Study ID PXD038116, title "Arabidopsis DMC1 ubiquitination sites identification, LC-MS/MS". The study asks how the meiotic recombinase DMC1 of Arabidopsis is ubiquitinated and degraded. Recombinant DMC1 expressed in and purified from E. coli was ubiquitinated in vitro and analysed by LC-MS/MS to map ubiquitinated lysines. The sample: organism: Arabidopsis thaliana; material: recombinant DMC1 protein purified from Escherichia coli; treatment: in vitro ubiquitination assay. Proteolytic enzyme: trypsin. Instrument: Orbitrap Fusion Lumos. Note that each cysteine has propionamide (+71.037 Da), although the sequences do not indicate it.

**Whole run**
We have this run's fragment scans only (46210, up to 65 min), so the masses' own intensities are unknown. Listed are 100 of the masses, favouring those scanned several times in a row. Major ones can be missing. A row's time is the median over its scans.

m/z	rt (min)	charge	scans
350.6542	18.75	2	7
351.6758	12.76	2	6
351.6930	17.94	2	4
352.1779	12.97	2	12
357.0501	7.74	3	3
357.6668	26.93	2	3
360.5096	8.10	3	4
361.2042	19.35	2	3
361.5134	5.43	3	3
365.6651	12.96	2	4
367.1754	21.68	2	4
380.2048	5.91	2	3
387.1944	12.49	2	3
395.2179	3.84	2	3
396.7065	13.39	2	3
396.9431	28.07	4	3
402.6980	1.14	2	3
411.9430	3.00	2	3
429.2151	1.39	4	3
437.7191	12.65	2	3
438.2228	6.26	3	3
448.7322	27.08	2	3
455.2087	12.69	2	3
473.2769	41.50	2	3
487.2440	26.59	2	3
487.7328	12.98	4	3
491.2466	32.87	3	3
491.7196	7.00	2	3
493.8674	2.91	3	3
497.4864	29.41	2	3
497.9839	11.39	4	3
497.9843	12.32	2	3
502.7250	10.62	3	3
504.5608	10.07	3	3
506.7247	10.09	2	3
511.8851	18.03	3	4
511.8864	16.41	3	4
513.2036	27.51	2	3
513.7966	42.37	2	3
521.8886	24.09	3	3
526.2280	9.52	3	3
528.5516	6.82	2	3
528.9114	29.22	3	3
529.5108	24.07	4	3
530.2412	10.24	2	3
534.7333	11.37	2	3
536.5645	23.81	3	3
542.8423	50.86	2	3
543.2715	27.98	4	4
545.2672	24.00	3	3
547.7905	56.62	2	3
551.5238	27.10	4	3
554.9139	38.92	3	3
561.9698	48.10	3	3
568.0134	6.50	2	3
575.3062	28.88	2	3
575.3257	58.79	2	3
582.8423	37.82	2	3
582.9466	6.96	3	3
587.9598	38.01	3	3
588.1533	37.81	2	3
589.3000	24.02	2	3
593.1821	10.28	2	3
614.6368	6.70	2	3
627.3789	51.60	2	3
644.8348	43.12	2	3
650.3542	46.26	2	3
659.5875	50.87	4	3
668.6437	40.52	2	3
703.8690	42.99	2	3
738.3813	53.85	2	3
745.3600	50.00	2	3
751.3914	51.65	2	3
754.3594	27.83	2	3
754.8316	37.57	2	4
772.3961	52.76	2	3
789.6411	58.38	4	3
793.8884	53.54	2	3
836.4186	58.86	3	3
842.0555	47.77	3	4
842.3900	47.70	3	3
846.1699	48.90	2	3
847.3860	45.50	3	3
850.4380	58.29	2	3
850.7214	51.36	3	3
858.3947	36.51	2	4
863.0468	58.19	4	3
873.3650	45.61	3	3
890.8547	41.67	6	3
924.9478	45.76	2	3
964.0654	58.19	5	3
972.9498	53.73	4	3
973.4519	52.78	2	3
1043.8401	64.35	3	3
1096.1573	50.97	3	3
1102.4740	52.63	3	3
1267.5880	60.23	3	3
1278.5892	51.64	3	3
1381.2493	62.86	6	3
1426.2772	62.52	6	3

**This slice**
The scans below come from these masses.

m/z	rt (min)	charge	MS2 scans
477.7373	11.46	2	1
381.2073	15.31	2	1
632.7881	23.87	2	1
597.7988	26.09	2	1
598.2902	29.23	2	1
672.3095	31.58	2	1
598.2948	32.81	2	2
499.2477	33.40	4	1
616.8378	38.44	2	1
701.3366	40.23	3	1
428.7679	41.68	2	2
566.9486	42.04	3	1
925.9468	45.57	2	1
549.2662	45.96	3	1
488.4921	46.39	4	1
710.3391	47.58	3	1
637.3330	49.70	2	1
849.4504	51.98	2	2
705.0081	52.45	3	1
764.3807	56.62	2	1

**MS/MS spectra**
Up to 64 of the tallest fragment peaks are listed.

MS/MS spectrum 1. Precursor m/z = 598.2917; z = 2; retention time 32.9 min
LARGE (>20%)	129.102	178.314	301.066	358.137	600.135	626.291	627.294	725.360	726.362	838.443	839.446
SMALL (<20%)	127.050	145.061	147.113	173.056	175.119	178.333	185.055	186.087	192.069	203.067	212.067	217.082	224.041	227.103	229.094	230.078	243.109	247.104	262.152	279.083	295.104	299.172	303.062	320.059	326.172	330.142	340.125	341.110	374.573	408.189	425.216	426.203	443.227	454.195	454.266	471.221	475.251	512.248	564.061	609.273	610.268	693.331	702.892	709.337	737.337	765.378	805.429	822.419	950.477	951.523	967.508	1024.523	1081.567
Ion assignments: y1+ +R at 175.119, y2+ +S at 262.152, y3+ +Y at 425.216, y4+ +S at 512.248, y5+ +N at 626.291, y6+ +V at 725.360, y7+ +L at 838.443, b2+ +N[Deamidated]G at 173.056, b3+ +G at 230.078, b4+ +Q at 358.137, b5+ +L at 471.221, y3-NH3+ at 408.189, b3-H2O+ at 212.067, b4-H2O+ at 340.125, b4-NH3+ at 341.110, b5-NH3+ at 454.195, a2+ at 145.061, a4+ at 330.142, a5+ at 443.227, int(GGQ) at 243.109, int(GQL) at 299.172
Rank 1: N[Deamidated]GGQLVNSYSR
Confidence in the match: 98%

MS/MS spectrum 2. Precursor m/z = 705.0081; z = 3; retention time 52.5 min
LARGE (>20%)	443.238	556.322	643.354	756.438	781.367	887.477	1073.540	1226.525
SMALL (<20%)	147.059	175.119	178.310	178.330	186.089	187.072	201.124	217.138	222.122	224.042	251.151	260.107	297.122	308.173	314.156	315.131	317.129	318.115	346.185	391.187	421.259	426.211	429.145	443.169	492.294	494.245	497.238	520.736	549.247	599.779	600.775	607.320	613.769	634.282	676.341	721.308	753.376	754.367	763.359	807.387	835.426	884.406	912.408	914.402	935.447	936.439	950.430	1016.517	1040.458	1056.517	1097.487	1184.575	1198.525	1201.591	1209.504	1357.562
Ion assignments: y1+ +R at 175.119, y3+ +GN at 346.185, y4+ +P at 443.238, y4++ at 222.122, y5+ +L at 556.322, y6+ +S at 643.354, y7+ +I at 756.438, y8+ +M at 887.477, y9+ +E at 1016.517, y10+ +G at 1073.540, y11+ +Q at 1201.591, b2+ +IH at 251.151, b3+ +G at 308.173, b4+ +L at 421.259, b5+ +A at 492.294, b6+ +D at 607.320, b7+ +C at 781.367, b7++ at 391.187, b8+ +M at 912.408, b9+ +Q at 1040.458, b9++ at 520.736, b10+ +G at 1097.487, b10++ at 549.247, b11+ +E at 1226.525, b11++ at 613.769, b12+ +M at 1357.562, b16++ at 884.406, y4-NH3+ at 426.211, y10-NH3+ at 1056.517, y11-NH3+ at 1184.575, b7-H2O+ at 763.359, b11-NH3+ at 1209.504, a7+ at 753.376, int(QG) at 186.089, int(AD) at 187.072, int(IS) at 201.124, int(MQ) at 260.107, int(QGE-H2O) at 297.122, int(QGE) at 315.131, int(MQG) at 317.129, int(GEM) at 318.115
Rank 1: IHGLADCMQGEMISLPGNR
Confidence in the match: 99%

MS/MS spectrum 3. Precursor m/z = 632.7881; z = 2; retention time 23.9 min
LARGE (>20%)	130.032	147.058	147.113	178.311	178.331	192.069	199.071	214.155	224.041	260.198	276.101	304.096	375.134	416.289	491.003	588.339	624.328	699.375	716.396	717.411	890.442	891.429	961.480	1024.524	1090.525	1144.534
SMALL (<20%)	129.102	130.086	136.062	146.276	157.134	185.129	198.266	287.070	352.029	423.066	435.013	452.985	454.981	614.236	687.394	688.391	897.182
Ion assignments: y1+ +K at 147.113, y2+ +I at 260.198, y4+ +GV at 416.289, y6+ +GD at 588.339, y7+ +Q at 716.396, y8+ +C at 890.442, y9+ +A at 961.480, y10+ +E at 1090.525, b2+ +CE at 304.096, b3+ +A at 375.134, y1-H2O+ at 129.102, y1-NH3+ at 130.086, y7-NH3+ at 699.375, a1+ at 147.058, a2+ at 276.101
Rank 1: CEACQGDGVIK
Confidence in the match: 99%

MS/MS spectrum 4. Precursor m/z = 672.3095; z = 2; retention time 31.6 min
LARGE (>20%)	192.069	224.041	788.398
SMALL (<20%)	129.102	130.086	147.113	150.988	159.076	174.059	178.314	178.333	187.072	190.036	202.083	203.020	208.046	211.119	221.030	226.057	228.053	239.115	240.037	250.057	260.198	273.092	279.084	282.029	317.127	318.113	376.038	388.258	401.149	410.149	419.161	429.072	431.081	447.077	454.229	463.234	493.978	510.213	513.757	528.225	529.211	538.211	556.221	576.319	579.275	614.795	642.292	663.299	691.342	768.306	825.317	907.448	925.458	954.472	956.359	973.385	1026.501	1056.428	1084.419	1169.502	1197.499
Ion assignments: y1+ +K at 147.113, y2+ +I at 260.198, y3+ +Q at 388.258, y5+ +GM at 576.319, y6+ +D at 691.342, y7+ +P at 788.398, y8+ +H at 925.458, y8++ at 463.234, y9+ +T at 1026.501, y9++ at 513.757, y10++ +M at 579.275, y11++ +A at 614.795, b2+ +DA at 187.072, b3+ +M at 318.113, b4+ +T at 419.161, b5+ +H at 556.221, b7+ +PD at 768.306, b8+ +G at 825.317, b9+ +M at 956.359, b10+ +Q at 1084.419, b11+ +I at 1197.499, y1-H2O+ at 129.102, y1-NH3+ at 130.086, y8-H2O+ at 907.448, y8-H2O++ at 454.229, b4-H2O+ at 401.149, b5-H2O+ at 538.211, a2+ at 159.076, a5+ at 528.225, a10+ at 1056.428, a11+ at 1169.502, precursor-H2O++ at 663.299, int(GMQ) at 317.127, int(PDGMQ) at 529.211, int(PDGMQI) at 642.292
Rank 1: DAMTHPDGMQIK
Confidence in the match: 99%

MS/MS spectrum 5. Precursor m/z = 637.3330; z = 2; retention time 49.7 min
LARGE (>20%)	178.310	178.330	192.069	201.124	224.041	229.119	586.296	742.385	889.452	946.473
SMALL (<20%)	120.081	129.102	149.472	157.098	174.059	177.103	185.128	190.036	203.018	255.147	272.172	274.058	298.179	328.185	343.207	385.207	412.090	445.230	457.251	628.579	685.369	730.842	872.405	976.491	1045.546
Ion assignments: y2+ +PR at 272.172, y3+ +A at 343.207, y4+ +N at 457.251, y5+ +E at 586.296, y6+ +V at 685.369, y7+ +G at 742.385, y8+ +F at 889.452, y8++ at 445.230, y9+ +G at 946.473, y10+ +V at 1045.546, b2+ +DL at 229.119, b3+ +V at 328.185, b4+ +G at 385.207, y2-NH3+ at 255.147, a2+ at 201.124, int(VG-CO) at 129.102, int(VG) at 157.098, imm(F) at 120.081
Rank 1: DLVGFGVENAPR
Confidence in the match: 99%

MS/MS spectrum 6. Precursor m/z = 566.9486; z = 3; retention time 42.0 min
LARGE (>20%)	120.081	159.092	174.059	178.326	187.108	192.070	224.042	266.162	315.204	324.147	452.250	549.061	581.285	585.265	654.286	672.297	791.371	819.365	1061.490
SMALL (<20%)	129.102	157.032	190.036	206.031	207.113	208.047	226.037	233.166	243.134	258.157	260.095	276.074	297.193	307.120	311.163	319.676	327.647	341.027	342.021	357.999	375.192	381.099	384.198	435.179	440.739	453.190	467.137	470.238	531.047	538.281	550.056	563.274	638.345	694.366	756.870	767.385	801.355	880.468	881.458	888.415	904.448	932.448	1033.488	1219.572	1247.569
Ion assignments: y2+ +PA at 187.108, y3+ +K at 315.204, y5+ +WH at 638.345, y5++ at 319.676, y6+ +E at 767.385, y6++ at 384.198, y7+ +L at 880.468, y7++ at 440.739, b2+ +RT at 258.157, b4+ +PD at 470.238, b5+ +D at 585.265, b6+ +S at 672.297, b7+ +F at 819.365, b8+ +L at 932.448, b9+ +E at 1061.490, b10+ +W at 1247.569, b12++ +HK at 756.870, y3-H2O+ at 297.193, y5-NH3++ at 311.163, y6-H2O++ at 375.192, b6-H2O+ at 654.286, b6-H2O++ at 327.647, b7-H2O+ at 801.355, a7+ at 791.371, a10+ at 1219.572, int(LE) at 243.134, int(HK) at 266.162, int(WH) at 324.147, int(EWH-H2O) at 435.179, int(EWH) at 453.190, int(EWHK) at 581.285, imm(F) at 120.081, imm(W) at 159.092
Rank 1: RTPDDSFLEWHKPA
Confidence in the match: 99%

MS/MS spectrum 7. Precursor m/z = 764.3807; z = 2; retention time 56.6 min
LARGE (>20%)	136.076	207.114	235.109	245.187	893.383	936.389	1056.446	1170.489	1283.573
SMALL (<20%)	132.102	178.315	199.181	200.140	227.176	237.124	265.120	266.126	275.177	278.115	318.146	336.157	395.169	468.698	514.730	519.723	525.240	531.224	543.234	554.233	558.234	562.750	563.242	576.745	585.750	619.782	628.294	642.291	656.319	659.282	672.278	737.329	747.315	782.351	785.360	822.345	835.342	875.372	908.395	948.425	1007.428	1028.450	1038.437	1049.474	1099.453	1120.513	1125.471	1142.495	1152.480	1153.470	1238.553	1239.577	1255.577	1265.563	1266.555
Ion assignments: y1+ +L at 132.102, y2+ +L at 245.187, b2+ +AY at 235.109, b3+ +T at 336.157, b7+ at 893.383, b8+ +Y at 1056.446, b9+ +N at 1170.489, b9++ at 585.750, b10+ +L at 1283.573, b10++ at 642.291, y2-H2O+ at 227.176, b3-H2O+ at 318.146, b6-H2O+ at 747.315, b7-H2O+ at 875.372, b8-H2O+ at 1038.437, b8-H2O++ at 519.723, b9-H2O+ at 1152.480, b9-NH3+ at 1153.470, b9-H2O++ at 576.745, b10-H2O+ at 1265.563, b10-NH3+ at 1266.555, a2+ at 207.114, a8+ at 1028.450, a9+ at 1142.495, a10+ at 1255.577, int(YT-CO) at 237.124, int(YT) at 265.120, int(HQ) at 266.126, int(YN) at 278.115, int(EHQ) at 395.169, int(TYEH) at 531.224, int(HQYN) at 543.234, int(YEHQ) at 558.234, imm(Y) at 136.076
Rank 1: AYTYEHQYNLLL
Confidence in the match: 99%

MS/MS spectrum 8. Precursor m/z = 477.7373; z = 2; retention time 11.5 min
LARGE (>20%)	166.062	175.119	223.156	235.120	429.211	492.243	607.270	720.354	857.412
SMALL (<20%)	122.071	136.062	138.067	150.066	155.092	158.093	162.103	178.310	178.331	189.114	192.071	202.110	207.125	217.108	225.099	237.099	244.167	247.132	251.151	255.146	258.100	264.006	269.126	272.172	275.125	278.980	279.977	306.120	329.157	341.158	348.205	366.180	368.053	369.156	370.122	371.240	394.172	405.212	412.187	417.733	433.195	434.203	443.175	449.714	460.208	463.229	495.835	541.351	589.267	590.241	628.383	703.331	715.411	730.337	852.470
Ion assignments: y1+ +R at 175.119, y3+ +TE at 405.212, y4+ +S at 492.243, y5+ +D at 607.270, y6+ +I at 720.354, y7+ +H at 857.412, y7++ at 429.211, b2+ +PH at 235.120, b3+ +I at 348.205, b4+ +D at 463.229, y1-NH3+ at 158.093, y5-NH3+ at 590.241, y6-NH3+ at 703.331, b2-H2O+ at 217.108, a2+ at 207.125, int(HI-CO) at 223.156, int(HI) at 251.151, int(HID) at 366.180
Rank 1: PHIDSTER
Confidence in the match: 99%

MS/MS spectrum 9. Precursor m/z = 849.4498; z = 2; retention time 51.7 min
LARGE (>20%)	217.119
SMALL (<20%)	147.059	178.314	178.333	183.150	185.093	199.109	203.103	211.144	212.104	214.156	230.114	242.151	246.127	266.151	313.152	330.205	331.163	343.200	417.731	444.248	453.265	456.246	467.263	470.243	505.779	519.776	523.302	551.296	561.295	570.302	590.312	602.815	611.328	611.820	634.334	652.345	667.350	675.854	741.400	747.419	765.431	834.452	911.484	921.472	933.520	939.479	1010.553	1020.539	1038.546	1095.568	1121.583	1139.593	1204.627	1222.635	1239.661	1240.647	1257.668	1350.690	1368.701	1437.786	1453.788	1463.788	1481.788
Ion assignments: y2+ +PT at 217.119, y3+ +L at 330.205, b2+ +TQ at 230.114, b3+ +L at 343.200, b5+ +AH at 551.296, b6+ +T at 652.345, b7+ +L at 765.431, b8+ +C at 939.479, b8++ at 470.243, b9+ +V at 1038.546, b9++ at 519.776, b10+ +T at 1139.593, b10++ at 570.302, b11+ +T at 1240.647, b12+ +Q at 1368.701, b13+ +L at 1481.788, b13++ at 741.400, y2-H2O+ at 199.109, b2-H2O+ at 212.104, b6-H2O+ at 634.334, b7-H2O+ at 747.419, b8-H2O+ at 921.472, b9-H2O+ at 1020.539, b10-H2O+ at 1121.583, b10-H2O++ at 561.295, b11-H2O+ at 1222.635, b11-H2O++ at 611.820, b12-H2O+ at 1350.690, b12-H2O++ at 675.854, b13-H2O+ at 1463.788, a5+ at 523.302, a8+ at 911.484, a9+ at 1010.553, a13+ at 1453.788, int(LP-CO) at 183.150, int(TT-H2O) at 185.093, int(TT) at 203.103, int(LP) at 211.144, int(QL-CO) at 214.156, int(QL) at 242.151, int(TTQ-H2O) at 313.152, int(TTQ) at 331.163, int(TTQL) at 444.248
Rank 1: TQLAHTLCVTTQLPT
Confidence in the match: 99%

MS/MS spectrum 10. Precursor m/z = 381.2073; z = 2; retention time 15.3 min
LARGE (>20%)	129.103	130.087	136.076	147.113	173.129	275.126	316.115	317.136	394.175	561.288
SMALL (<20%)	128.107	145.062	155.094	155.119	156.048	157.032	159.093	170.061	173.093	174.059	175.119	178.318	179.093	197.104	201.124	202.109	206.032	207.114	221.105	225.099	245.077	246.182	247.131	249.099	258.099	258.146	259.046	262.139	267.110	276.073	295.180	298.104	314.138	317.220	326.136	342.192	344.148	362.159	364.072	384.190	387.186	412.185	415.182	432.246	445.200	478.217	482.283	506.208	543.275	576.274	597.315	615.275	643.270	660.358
Ion assignments: y1+ +K at 147.113, y2+ +V at 246.182, y3+ +A at 317.220, y4+ +D at 432.246, y5+ +E at 561.288, y6+ +V at 660.358, b2+ +TV at 201.124, b4+ +ED at 445.200, y1-H2O+ at 129.103, y1-NH3+ at 130.087, y5-H2O+ at 543.275, a2+ at 173.129, int(EDA-H2O) at 298.104, int(EDA) at 316.115, int(VED-H2O) at 326.136, int(VED) at 344.148, int(VEDA) at 415.182
Rank 1: TVEDAVK
Confidence in the match: 98%

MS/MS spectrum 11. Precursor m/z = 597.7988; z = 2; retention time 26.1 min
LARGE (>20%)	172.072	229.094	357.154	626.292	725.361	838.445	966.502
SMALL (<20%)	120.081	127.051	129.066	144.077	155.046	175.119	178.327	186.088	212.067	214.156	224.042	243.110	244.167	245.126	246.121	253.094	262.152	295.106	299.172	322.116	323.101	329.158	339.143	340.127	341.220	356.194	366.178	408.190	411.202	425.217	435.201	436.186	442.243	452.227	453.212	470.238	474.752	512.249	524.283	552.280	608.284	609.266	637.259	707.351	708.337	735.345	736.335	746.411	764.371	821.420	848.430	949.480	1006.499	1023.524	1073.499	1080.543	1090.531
Against scan 1, this peptide measures about 0.99 Da lighter. Recurring here: scan 1's y1+, y2+, y3+, y4+, y5+, y6+ and y7+. Moved by the same mass: scan 1's b2+ to 172.072, b3+ to 229.094, b4+ to 357.154, b5+ to 470.238.
Ion assignments: y1+ +R at 175.119, y2+ +S at 262.152, y3+ +Y at 425.217, y4+ +S at 512.249, y5+ +N at 626.292, y6+ +V at 725.361, y7+ +L at 838.445, y8+ +Q at 966.502, y9+ +G at 1023.524, y10+ +G at 1080.543, b2+ +NG at 172.072, b3+ +G at 229.094, b4+ +Q at 357.154, b5+ +L at 470.238, y2-NH3+ at 245.126, y3-NH3+ at 408.190, y5-H2O+ at 608.284, y5-NH3+ at 609.266, y6-H2O+ at 707.351, y6-NH3+ at 708.337, y7-NH3+ at 821.420, y8-NH3+ at 949.480, y8-H2O++ at 474.752, y9-NH3+ at 1006.499, b2-NH3+ at 155.046, b3-NH3+ at 212.067, b4-H2O+ at 339.143, b4-NH3+ at 340.127, b5-H2O+ at 452.227, b5-NH3+ at 453.212, b6-NH3+ at 552.280, a2+ at 144.077, a4+ at 329.158, a5+ at 442.243, int(GQ) at 186.088, int(GGQ) at 243.110, int(GQL) at 299.172, int(QLV) at 341.220, int(GGQL) at 356.194
Rank 1: NGGQLVNSYSR
Confidence in the match: 99%

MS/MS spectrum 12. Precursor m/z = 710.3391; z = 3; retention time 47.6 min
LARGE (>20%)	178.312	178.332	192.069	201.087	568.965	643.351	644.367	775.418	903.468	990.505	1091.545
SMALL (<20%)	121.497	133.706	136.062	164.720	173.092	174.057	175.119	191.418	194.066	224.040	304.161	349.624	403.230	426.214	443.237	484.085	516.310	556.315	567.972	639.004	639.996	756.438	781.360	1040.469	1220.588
Against scan 2, the neutral mass is about 15.99 Da heavier. The peaks in common include scan 2's b7+, b9+, y1+, y4+, y5+, y6+ and y7+. Moved by the same mass: scan 2's y8+ to 903.468.
Ion assignments: y1+ +R at 175.119, y4+ +PGN at 443.237, y5+ +L at 556.315, y6+ +S at 643.351, y7+ +I at 756.438, y8+ +M[Oxidation] at 903.468, b6++ at 304.161, b7+ +C at 781.360, b9+ +MQ at 1040.469, y4-NH3+ at 426.214
Rank 1: IHGLADCMQGEM[Oxidation]ISLPGNR
Confidence in the match: 98%
Another precursor seems to contribute: AEETSQMQLVER [z=2] - b2+ at 201.087, y3+ at 403.230, y4+ at 516.310, y5+ at 644.367, y8+ at 990.505, y9+ at 1091.545, y10+ at 1220.588

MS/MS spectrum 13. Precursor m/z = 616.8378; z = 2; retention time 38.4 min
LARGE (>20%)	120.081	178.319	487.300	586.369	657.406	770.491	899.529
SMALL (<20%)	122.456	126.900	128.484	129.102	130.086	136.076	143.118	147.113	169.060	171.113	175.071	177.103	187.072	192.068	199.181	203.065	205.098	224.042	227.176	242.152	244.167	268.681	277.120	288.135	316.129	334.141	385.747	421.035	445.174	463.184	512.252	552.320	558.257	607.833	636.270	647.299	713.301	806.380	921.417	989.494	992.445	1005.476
Ion assignments: y1+ +K at 147.113, y2+ +P at 244.167, y4+ +SR at 487.300, y5+ +V at 586.369, y6+ +A at 657.406, y7+ +L at 770.491, y7++ at 385.747, y8+ +E at 899.529, y10++ +GF at 552.320, b2+ +EG at 187.072, b3+ +F at 334.141, b4+ +E at 463.184, b6+ +LA at 647.299, y1-H2O+ at 129.102, y1-NH3+ at 130.086, b2-H2O+ at 169.060, b3-H2O+ at 316.129, b4-H2O+ at 445.174, b5-H2O+ at 558.257, precursor-H2O++ at 607.833, int(AV-CO) at 143.118, int(AV) at 171.113, int(GF-CO) at 177.103, int(GF) at 205.098, int(FE) at 277.120, imm(F) at 120.081
Rank 1: EGFELAVSRPK
Confidence in the match: 99%

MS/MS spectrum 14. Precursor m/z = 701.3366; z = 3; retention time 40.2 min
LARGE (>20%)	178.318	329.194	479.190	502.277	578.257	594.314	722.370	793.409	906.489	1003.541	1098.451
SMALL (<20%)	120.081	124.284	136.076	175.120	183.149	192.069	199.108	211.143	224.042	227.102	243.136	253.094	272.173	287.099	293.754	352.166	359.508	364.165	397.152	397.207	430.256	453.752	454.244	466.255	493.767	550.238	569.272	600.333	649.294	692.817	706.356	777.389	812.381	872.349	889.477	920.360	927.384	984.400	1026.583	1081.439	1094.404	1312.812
Ion assignments: -
Rank 1: unknown

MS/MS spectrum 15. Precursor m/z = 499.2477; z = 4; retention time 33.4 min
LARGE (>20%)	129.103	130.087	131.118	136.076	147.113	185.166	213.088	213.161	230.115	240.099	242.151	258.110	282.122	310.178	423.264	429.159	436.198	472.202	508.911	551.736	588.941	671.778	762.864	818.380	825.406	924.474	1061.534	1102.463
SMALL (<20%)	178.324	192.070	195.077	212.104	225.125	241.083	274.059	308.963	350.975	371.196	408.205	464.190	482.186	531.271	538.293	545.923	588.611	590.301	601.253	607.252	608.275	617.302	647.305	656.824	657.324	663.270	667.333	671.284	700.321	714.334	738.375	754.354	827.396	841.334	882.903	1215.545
Ion assignments: y1+ +K at 147.113, y2+ +Y at 310.178, y3+ +L at 423.264, y4+ +D at 538.293, y5+ +E at 667.333, y6+ +A at 738.375, y7+ +S at 825.406, y8+ +V at 924.474, y9+ +H at 1061.534, y9++ at 531.271, y11++ +NH at 656.824, y12++ +D at 714.334, y13++ +P at 762.864, y13+++ at 508.911, b2+ +VL at 213.161, y1-H2O+ at 129.103, y1-NH3+ at 130.087, y13-NH3++ at 754.354, y14-H2O++ at 818.380, y15-NH3++ at 882.903, a2+ at 185.166, int(PD) at 213.088, int(QE-CO) at 230.115, int(QE-H2O) at 240.099, int(LQ) at 242.151, int(QE) at 258.110, int(LQE) at 371.196, int(PDNH) at 464.190, int(PDNHH) at 601.253, int(PDNHHV) at 700.321, imm(Y) at 136.076, y11++ isotope at 657.324
Rank 1: VLQEPDNHHVSAEDLYK
Confidence in the match: 99%

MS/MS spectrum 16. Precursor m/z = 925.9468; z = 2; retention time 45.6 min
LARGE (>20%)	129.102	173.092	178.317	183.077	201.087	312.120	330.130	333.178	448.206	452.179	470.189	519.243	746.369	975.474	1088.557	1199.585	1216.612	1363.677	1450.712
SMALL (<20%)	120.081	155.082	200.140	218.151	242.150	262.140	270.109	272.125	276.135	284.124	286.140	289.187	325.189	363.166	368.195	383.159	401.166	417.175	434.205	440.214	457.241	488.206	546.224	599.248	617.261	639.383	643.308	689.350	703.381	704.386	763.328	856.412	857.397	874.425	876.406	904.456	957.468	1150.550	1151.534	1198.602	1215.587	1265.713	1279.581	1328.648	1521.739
Ion assignments: y2+ +KD at 262.140, y3+ +A at 333.178, y4+ +D at 448.206, y5+ +A at 519.243, y7+ +GI at 689.350, y8+ +G at 746.369, y9+ +Q at 874.425, y10+ +T at 975.474, y11+ +I at 1088.557, y12+ +Q at 1216.612, y13+ +F at 1363.677, y14+ +S at 1450.712, y15+ +A at 1521.739, b2+ +EA at 201.087, b3+ +E at 330.130, b4+ +A at 401.166, b5+ +S at 488.206, b7+ +FQ at 763.328, b8+ +I at 876.406, y9-H2O+ at 856.412, y9-NH3+ at 857.397, y10-H2O+ at 957.468, y12-H2O+ at 1198.602, y12-NH3+ at 1199.585, b2-H2O+ at 183.077, b3-H2O+ at 312.120, b4-H2O+ at 383.159, b5-H2O+ at 470.189, b6-H2O+ at 617.261, a2+ at 173.092, int(AK) at 200.140, int(QI) at 242.150, int(AEA) at 272.125, int(FQ) at 276.135, int(SFQ) at 363.166, int(ASFQ) at 434.205, imm(F) at 120.081
Rank 1: EAEASFQITQGGIADAKD
Confidence in the match: 99%

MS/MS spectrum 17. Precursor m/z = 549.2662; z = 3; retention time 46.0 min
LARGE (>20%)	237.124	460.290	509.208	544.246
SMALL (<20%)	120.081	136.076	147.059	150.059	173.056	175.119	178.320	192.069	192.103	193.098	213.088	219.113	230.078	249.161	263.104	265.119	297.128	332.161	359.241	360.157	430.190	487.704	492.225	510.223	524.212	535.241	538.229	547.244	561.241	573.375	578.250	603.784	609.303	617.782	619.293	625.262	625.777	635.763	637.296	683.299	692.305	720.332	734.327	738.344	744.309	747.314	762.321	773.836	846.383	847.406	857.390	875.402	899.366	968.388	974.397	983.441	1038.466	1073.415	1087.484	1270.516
Ion assignments: y1+ +R at 175.119, y3+ +AI at 359.241, y4+ +T at 460.290, y5+ +I at 573.375, b2+ +DG at 173.056, b3+ +G at 230.078, b9+ at 899.366, b10+ +C at 1073.415, b12-NH3+ at 1270.516, b12-NH3++ at 635.763, imm(F) at 120.081
Rank 1: DGGAQHFADCITAIR
Confidence in the match: 90%

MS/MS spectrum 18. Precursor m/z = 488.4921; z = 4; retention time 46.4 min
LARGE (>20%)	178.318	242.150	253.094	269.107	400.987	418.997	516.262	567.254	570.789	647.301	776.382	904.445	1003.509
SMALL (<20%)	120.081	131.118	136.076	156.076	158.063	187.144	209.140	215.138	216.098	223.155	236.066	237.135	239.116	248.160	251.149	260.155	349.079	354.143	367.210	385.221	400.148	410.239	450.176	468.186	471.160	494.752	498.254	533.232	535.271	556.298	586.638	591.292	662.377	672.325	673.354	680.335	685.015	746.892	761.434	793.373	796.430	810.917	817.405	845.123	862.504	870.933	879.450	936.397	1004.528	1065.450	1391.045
Ion assignments: y1+ +H at 156.076, y4+ +FRP at 556.298, y6+ +GY at 776.382, y7+ +Q at 904.445, y8+ +V at 1003.509, y9++ +H at 570.789, b2+ +DH at 253.094, b3+ +T at 354.143, b4+ +N at 468.186, b5+ +V at 567.254, b6+ +L at 680.335, b4-H2O+ at 450.176, b7-H2O+ at 793.373, imm(F) at 120.081, imm(Y) at 136.076
Rank 1: DHTNVLMHVQGYFRPH
Confidence in the match: 99%

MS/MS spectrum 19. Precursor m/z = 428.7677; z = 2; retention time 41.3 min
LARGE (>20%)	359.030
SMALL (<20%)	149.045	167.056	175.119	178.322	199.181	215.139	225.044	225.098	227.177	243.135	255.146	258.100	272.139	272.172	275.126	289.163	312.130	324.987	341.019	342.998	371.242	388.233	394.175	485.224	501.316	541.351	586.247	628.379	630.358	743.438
Ion assignments: y1+ +R at 175.119, y3+ +GG at 289.163, y4+ +V at 388.233, y5+ +L at 501.316, y6+ +E at 630.358, y7+ +I at 743.438, b2+ +LI at 227.177, y3-NH3+ at 272.139, a2+ at 199.181
Rank 1: LIELVGGR
Confidence in the match: 90%

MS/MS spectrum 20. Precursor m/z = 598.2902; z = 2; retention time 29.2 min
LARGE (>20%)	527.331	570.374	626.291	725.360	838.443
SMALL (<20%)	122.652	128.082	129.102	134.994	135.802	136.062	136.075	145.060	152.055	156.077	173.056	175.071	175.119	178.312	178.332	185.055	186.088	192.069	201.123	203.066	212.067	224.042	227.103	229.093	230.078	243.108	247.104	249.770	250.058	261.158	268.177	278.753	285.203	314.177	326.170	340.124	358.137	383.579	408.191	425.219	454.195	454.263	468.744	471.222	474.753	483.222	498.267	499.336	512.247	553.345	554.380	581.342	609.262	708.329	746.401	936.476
The same precursor as scan 1, but 4 min earlier. The peaks in common include that scan's b4+, b5+, y1+, y3+, y4+, y5+, y6+ and y7+.
Ion assignments: y1+ +R at 175.119, y3+ +YS at 425.219, y4+ +S at 512.247, y5+ +N at 626.291, y6+ +V at 725.360, y7+ +L at 838.443, b2+ +N[Deamidated]G at 173.056, b3+ +G at 230.078, b4+ +Q at 358.137, b5+ +L at 471.222, y3-NH3+ at 408.191, y5-NH3+ at 609.262, y6-NH3+ at 708.329, y8-H2O++ at 474.753, b3-H2O+ at 212.067, b4-H2O+ at 340.124, b5-NH3+ at 454.195, a2+ at 145.060, int(GGQ) at 243.108, imm(Y) at 136.075
Rank 1: N[Deamidated]GGQLVNSYSR
Confidence in the match: 98%

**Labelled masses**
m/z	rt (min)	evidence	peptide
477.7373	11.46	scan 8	PHIDSTER
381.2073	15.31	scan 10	TVEDAVK
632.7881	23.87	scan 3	CEACQGDGVIK
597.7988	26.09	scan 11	NGGQLVNSYSR
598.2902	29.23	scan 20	N[Deamidated]GGQLVNSYSR
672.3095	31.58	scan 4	DAMTHPDGMQIK
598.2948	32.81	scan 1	N[Deamidated]GGQLVNSYSR
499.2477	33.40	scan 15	VLQEPDNHHVSAEDLYK
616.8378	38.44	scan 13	EGFELAVSRPK
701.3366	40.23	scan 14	unknown
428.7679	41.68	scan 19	LIELVGGR
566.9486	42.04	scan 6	RTPDDSFLEWHKPA
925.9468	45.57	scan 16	EAEASFQITQGGIADAKD
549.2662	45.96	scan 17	DGGAQHFADCITAIR
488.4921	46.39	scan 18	DHTNVLMHVQGYFRPH
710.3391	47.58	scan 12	IHGLADCMQGEM[Oxidation]ISLPGNR
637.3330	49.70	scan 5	DLVGFGVENAPR
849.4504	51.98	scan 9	TQLAHTLCVTTQLPT
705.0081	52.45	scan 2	IHGLADCMQGEMISLPGNR
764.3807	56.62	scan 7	AYTYEHQYNLLL